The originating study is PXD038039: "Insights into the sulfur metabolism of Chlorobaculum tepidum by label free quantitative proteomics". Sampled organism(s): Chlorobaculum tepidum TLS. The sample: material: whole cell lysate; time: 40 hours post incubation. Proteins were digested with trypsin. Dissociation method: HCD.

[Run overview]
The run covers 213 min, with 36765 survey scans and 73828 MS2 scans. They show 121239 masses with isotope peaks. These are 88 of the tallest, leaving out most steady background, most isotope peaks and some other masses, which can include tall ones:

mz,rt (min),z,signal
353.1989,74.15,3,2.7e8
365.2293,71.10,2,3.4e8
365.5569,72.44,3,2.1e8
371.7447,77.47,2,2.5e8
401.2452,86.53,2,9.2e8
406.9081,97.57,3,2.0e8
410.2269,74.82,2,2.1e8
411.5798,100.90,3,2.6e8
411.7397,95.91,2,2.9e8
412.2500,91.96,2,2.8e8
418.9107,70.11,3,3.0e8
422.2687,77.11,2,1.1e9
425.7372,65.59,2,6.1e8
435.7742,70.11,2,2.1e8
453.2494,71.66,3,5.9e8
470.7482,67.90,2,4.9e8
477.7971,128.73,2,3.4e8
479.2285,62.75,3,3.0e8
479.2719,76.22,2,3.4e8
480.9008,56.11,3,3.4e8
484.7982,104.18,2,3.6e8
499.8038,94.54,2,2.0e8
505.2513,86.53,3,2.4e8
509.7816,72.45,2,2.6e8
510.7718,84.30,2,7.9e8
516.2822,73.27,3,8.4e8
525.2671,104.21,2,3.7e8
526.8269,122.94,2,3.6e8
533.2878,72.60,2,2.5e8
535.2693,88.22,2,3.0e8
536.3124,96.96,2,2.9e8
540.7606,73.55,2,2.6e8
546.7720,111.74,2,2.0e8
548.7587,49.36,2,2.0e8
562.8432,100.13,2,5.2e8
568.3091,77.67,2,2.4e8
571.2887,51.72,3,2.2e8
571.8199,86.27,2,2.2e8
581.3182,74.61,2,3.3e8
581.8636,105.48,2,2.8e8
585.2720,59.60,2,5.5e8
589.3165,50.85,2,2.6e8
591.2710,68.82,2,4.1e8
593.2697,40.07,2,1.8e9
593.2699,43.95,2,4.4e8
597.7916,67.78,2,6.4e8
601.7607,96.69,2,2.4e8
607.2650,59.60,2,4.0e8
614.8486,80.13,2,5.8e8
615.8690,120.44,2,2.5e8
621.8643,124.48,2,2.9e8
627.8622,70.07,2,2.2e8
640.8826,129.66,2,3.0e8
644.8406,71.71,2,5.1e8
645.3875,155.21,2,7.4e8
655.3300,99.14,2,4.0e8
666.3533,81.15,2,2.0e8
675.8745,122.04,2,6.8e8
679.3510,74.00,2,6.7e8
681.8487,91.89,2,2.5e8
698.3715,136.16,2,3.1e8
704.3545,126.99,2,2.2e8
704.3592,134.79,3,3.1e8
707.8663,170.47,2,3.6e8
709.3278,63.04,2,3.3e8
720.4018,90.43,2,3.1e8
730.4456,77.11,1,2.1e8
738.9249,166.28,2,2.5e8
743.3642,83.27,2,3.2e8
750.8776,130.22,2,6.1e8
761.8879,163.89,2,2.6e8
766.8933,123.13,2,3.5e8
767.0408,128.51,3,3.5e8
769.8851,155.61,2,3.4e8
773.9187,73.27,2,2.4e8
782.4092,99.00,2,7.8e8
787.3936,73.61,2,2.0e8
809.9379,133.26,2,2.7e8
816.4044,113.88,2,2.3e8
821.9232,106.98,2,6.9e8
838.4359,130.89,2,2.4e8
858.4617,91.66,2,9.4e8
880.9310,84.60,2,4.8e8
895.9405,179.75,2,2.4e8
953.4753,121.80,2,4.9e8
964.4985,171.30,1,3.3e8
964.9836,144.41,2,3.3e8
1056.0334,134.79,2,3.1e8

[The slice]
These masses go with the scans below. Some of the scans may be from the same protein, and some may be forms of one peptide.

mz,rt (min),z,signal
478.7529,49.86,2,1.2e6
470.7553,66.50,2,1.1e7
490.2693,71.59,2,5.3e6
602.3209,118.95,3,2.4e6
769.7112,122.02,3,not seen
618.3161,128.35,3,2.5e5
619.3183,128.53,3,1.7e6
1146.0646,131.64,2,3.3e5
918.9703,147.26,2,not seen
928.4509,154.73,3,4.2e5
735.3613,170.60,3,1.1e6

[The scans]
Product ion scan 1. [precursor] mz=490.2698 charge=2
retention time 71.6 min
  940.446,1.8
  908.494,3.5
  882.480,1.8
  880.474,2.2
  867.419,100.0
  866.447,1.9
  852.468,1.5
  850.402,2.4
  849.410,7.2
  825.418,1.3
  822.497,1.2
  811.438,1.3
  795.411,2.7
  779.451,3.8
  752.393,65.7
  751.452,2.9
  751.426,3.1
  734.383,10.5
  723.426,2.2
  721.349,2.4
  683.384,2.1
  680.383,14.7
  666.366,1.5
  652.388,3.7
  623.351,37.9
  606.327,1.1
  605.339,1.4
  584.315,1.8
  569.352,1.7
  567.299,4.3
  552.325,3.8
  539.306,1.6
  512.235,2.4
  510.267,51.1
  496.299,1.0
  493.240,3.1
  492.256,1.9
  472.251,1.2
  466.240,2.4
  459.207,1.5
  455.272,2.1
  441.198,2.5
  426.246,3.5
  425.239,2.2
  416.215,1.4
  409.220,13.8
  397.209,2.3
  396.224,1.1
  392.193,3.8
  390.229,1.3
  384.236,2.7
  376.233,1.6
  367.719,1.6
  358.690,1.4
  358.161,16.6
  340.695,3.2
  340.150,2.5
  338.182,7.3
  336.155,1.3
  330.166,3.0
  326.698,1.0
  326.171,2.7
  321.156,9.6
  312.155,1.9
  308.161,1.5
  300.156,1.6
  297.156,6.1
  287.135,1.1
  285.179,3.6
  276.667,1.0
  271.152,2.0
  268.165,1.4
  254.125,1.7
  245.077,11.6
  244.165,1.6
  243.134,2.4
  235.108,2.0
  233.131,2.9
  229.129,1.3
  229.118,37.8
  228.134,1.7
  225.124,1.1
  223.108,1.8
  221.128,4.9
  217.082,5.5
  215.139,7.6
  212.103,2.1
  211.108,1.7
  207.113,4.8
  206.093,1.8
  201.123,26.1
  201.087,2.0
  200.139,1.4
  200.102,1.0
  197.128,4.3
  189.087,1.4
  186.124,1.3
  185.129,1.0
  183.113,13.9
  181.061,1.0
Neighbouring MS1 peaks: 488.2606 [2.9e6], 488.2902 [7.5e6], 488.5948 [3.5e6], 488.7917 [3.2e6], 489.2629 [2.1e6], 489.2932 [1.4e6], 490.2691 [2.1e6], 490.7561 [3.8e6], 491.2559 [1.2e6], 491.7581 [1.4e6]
Candidate peptides:
1. LASHIGPER, 0.90
Peak labels:
b4: 409.220
y8-NH3: 849.410
y7: 795.411
y8: 866.447
a3: 244.165
y2-NH3: 287.135
b2: 185.129
Apparently also in the isolation window: IDELTAYR (2+), giving b2 229.118, y2 338.182, b3 358.161, y4 510.267, y5 623.351, y6 752.393, y7 867.419

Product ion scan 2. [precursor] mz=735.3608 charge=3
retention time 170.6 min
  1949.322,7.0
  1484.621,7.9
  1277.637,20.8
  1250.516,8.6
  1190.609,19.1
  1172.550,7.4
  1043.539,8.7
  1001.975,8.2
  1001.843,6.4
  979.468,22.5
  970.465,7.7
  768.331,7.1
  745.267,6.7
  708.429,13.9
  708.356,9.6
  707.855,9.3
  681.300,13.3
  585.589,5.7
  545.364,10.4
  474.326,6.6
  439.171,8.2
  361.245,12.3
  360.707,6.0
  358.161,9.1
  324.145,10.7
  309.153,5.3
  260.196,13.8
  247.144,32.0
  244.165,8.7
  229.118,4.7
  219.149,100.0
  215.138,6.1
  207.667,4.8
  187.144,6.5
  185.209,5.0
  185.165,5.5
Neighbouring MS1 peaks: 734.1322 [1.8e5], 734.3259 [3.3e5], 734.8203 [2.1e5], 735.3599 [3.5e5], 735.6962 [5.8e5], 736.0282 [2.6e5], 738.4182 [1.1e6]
Candidate peptides:
1. FVLEDWHSFGYDYALTLK, 0.99
Peak labels:
a2: 219.149
b2: 247.144
y16^2+: 979.468
y11: 1277.637
y10: 1190.609
y6: 708.429
y2: 260.196
y3: 361.245
internal WH: 324.145
y5: 545.364
y12^2+ iso1: 708.356
y12^2+: 707.855
internal LED: 358.161
y9: 1043.539
internal DWH: 439.171
y16-H2O^2+: 970.465
y4: 474.326
internal LT-CO: 187.144
internal LT: 215.138

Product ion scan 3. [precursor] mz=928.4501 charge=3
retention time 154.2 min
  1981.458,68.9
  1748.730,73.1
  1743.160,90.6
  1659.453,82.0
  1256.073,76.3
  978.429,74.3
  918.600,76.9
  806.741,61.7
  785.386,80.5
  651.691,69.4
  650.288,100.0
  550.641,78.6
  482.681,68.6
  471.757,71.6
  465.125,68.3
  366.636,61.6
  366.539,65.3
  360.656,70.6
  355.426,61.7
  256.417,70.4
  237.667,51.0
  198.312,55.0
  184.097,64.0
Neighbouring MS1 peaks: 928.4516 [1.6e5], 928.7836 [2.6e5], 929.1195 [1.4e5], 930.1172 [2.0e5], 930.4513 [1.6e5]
Candidate peptides: none found

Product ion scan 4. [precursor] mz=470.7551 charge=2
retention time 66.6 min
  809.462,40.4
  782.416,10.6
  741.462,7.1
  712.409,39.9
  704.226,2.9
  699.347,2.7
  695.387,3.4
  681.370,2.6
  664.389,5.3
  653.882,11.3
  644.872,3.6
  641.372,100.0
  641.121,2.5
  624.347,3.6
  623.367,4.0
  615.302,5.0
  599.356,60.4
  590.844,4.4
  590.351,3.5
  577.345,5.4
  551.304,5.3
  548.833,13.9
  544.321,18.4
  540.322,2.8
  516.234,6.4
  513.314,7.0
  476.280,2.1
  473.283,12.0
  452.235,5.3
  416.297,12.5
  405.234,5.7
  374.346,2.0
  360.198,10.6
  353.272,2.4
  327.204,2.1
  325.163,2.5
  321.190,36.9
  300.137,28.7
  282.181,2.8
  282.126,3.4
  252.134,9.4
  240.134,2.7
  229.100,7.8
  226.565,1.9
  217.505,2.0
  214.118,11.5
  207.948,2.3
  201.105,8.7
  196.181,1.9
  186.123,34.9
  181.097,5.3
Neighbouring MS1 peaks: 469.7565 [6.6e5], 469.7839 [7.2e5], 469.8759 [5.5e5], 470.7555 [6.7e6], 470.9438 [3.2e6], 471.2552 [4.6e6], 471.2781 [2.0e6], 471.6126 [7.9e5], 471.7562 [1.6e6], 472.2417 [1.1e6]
Candidate peptides:
1. MPAPALGQR, 0.99
Peak labels:
y6: 641.372
y8: 809.462
y7: 712.409
y6^2+: 321.190
b3: 300.137
y5: 544.321
y4: 473.283
y3: 360.198
a2: 201.105
b2: 229.100
y8^2+: 405.234
y6-NH3: 624.347
y7-NH3: 695.387
b3-H2O: 282.126
internal PAL: 282.181
internal APA: 240.134

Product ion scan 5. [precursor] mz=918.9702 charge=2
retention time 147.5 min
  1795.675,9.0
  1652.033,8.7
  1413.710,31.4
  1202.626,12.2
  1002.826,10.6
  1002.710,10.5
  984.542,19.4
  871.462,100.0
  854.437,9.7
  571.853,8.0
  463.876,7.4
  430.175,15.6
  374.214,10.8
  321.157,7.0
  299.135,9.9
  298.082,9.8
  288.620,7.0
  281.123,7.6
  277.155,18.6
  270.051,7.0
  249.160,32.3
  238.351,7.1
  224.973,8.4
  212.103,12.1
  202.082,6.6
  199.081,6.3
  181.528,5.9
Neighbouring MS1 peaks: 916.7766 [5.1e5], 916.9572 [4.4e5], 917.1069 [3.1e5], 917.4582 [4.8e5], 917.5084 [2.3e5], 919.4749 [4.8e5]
Candidate peptides:
1. YIFPNSMLPSPSQISR, 0.90
Peak labels:
y8: 871.462
a2: 249.160
y13: 1413.710
y9: 984.542
b2: 277.155
internal PNSM: 430.175
y11: 1202.626
internal PN: 212.103
internal PNS: 299.135
y8-NH3: 854.437
internal PNS-H2O: 281.123
internal NS: 202.082

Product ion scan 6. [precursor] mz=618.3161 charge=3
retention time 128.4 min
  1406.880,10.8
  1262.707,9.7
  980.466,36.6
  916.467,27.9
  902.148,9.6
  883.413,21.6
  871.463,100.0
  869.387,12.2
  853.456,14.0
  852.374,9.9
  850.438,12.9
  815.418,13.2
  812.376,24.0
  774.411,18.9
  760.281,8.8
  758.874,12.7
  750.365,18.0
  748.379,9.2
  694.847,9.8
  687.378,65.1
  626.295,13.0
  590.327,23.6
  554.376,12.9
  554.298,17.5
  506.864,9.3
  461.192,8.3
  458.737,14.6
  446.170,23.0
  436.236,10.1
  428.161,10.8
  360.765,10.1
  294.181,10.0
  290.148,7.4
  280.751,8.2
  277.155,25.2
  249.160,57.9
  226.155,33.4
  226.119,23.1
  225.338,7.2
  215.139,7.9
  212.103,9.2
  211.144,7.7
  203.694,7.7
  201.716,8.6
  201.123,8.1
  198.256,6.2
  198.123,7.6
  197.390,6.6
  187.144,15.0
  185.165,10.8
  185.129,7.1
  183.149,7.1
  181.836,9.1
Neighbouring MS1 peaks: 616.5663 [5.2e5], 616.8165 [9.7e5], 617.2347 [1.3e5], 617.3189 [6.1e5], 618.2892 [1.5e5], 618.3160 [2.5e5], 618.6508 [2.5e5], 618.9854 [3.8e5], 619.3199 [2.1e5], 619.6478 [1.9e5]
Candidate peptides:
1. YIFPNSM[Oxidation]LPSPSQISR, 0.90
Peak labels:
y8: 871.463
y6: 687.378
a2: 249.160
b2: 277.155
y5: 590.327
internal PNSM[Oxidation]: 446.170
y7: 774.411
y8-H2O: 853.456
b7: 869.387
y8^2+: 436.236

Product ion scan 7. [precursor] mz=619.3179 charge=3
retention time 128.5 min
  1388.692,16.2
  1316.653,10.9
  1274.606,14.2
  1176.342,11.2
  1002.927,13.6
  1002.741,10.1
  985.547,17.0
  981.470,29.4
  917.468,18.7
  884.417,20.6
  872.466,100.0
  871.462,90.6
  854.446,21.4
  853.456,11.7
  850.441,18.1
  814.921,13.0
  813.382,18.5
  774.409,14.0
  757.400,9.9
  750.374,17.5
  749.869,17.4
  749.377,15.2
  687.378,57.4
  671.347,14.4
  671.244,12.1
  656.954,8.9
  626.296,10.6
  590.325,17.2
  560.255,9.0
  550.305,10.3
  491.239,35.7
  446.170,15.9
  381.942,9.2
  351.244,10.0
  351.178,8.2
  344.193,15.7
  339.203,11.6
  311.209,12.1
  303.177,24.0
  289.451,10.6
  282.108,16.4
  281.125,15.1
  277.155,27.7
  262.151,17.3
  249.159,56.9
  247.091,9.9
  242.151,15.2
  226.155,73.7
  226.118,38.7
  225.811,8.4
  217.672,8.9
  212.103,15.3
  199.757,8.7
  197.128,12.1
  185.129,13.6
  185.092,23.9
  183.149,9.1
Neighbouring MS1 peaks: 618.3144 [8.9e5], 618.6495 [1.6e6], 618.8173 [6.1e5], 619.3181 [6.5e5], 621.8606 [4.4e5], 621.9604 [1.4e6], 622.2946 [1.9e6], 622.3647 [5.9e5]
Candidate peptides:
1. YIFPNSM[Oxidation]LPSPSQISR selected as M+3, 0.85
Peak labels:
y8 iso1: 872.466
y8: 871.462
y6: 687.378
a2: 249.159
b2: 277.155
y2: 262.151
y5: 590.325
internal PNSM[Oxidation]: 446.170
y6^2+: 344.193
y7: 774.409
y8-H2O: 853.456

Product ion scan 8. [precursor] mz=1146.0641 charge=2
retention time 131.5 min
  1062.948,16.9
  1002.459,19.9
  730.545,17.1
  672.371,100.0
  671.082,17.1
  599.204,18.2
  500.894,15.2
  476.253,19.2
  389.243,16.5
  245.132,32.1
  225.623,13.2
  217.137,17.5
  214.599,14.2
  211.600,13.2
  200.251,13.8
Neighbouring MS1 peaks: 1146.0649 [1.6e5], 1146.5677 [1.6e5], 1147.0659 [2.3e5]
Candidate peptides:
1. MLVQSIGSNESVTGTDPWIEK, 0.60
Peak labels:
b6: 672.371
b2: 245.132
a2: 217.137
y3: 389.243

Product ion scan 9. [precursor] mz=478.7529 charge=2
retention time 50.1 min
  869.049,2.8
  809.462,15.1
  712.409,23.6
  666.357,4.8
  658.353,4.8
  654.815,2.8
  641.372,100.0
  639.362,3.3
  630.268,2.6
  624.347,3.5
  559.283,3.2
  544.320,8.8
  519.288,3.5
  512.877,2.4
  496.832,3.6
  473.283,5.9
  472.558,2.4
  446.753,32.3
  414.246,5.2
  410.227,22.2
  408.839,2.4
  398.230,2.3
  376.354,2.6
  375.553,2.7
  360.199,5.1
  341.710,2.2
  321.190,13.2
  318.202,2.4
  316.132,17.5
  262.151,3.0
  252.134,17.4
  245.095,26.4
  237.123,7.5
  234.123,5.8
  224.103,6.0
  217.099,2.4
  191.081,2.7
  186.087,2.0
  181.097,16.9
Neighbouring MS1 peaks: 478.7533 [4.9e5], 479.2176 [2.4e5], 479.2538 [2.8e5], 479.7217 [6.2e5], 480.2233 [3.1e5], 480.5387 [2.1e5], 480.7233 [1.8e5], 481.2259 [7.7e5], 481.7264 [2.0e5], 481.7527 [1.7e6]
Against scan 4, the neutral mass is about 16.00 Da heavier. Recurring here: that scan's y3, y4, y5, y6, y6^2+, y7 and y8. Shifted by that mass: that scan's b2 to 245.095, b3 to 316.132.
Candidate peptides:
1. M[Oxidation]PAPALGQR, 0.99
Peak labels:
y6: 641.372
precursor-CH4SO^2+: 446.753
b2: 245.095
y7: 712.409
b3: 316.132
b3-CH4SO: 252.134
b2-CH4SO: 181.097
y8: 809.462
y6^2+: 321.190
y5: 544.320
y4: 473.283
y3: 360.199
y6-NH3: 624.347
a2: 217.099
internal GQ: 186.087

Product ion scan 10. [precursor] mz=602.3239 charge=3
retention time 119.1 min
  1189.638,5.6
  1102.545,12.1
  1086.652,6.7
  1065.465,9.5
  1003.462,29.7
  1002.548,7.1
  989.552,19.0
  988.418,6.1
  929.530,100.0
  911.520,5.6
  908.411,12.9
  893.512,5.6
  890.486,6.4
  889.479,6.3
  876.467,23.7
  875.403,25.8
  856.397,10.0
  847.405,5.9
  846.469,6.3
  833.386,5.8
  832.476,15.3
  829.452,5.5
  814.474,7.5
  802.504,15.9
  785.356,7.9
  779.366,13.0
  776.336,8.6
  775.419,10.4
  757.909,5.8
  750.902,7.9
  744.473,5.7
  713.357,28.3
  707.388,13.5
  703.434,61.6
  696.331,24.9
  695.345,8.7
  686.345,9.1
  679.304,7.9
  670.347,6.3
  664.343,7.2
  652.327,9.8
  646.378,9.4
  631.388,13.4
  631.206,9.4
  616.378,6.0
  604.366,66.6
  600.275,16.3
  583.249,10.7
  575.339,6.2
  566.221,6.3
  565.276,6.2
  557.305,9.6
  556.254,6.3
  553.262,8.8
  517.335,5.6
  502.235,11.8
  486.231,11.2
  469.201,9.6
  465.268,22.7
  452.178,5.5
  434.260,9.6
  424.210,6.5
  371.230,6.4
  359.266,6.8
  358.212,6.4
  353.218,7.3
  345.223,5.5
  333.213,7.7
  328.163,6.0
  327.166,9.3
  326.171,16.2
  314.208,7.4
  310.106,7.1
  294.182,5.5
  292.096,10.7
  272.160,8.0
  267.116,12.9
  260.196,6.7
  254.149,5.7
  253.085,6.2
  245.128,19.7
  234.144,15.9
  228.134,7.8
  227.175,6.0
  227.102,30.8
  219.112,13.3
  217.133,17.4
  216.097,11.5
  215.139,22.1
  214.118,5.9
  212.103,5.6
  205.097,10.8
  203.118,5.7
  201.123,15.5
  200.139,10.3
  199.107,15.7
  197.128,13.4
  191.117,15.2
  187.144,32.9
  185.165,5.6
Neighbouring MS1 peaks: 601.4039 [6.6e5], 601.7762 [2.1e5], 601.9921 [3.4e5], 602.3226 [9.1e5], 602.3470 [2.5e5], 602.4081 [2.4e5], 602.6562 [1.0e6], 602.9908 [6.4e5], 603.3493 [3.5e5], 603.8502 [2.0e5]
Candidate peptides:
1. FAAEHYGVQVVGITVSK, 0.99
Peak labels:
y6: 604.366
y7: 703.434
b9: 1003.462
b8: 875.403
y2: 234.144
y8: 802.504
a2: 191.117
b2: 219.112
b9^2+: 502.235
y4: 434.260
b7: 776.336
internal GIT: 272.160
y3: 333.213
internal ITV: 314.208
y11: 1086.652
internal VGIT: 371.230
b5: 556.254
a8: 847.405
internal GIT-H2O: 254.149
y16^2+: 829.452

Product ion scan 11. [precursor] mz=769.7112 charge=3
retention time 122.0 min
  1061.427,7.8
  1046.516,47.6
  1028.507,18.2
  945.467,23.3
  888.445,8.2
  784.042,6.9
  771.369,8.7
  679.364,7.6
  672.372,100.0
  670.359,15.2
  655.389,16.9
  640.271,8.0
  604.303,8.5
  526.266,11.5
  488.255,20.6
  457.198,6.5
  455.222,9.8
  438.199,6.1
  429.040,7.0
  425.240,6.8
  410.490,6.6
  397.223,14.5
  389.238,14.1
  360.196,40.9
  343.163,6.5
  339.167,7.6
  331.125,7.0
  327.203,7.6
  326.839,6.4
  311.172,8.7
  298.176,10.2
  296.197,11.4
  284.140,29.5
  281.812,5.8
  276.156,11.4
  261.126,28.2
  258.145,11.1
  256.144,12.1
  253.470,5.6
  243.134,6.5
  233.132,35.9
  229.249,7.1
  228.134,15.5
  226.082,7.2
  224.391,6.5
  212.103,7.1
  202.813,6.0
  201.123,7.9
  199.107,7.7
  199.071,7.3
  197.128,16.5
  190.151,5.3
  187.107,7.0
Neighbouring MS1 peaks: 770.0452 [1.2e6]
Candidate peptides:
1. M[Oxidation]LVQSIGSNESVTGTDPWIEK, 0.90
Peak labels:
y5: 672.372
y9: 1046.516
b3: 360.196
a2: 233.132
internal PW: 284.140
b2: 261.126
y8: 945.467
b4: 488.255
y9-H2O: 1028.507
b2-CH4SO: 197.128
internal VQ: 228.134
b6-H2O: 670.359
internal PWI: 397.223
y3: 389.238
internal PW-CO: 256.144
internal PWIE: 526.266
y2: 276.156
b3-CH4SO: 296.197
y2-H2O: 258.145
y7: 888.445
internal SI: 201.123
internal SNE: 331.125
internal SV: 187.107
internal IE: 243.134

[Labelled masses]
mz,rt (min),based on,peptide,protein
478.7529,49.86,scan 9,M[Oxidation]PAPALGQR,cfa1
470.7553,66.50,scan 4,MPAPALGQR,cfa1
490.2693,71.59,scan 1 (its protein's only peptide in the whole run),LASHIGPER,DUF1848 domain-containing protein (Q8KC54) (rests on one peptide)
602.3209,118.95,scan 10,FAAEHYGVQVVGITVSK,cfa1
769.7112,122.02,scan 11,M[Oxidation]LVQSIGSNESVTGTDPWIEK,cfa1
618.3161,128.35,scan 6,YIFPNSM[Oxidation]LPSPSQISR,cfa1
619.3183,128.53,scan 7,YIFPNSM[Oxidation]LPSPSQISR selected as M+3,cfa1
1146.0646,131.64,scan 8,MLVQSIGSNESVTGTDPWIEK (uncertain),"cfa1, if the peptide is right"
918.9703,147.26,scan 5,YIFPNSMLPSPSQISR,cfa1
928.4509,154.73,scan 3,unknown,-
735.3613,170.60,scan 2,FVLEDWHSFGYDYALTLK,cfa1

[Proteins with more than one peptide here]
- Scans 2, 4, 5, 6, 7, 9, 10 and 11: 5 peptides of Cyclopropane-fatty-acyl-phospholipid synthase (cfa1, Q4W549). These scans cover residues 173-189, 252-288, 294-311 and 392-400 of its 412 residues. Scan 8 may belong here too.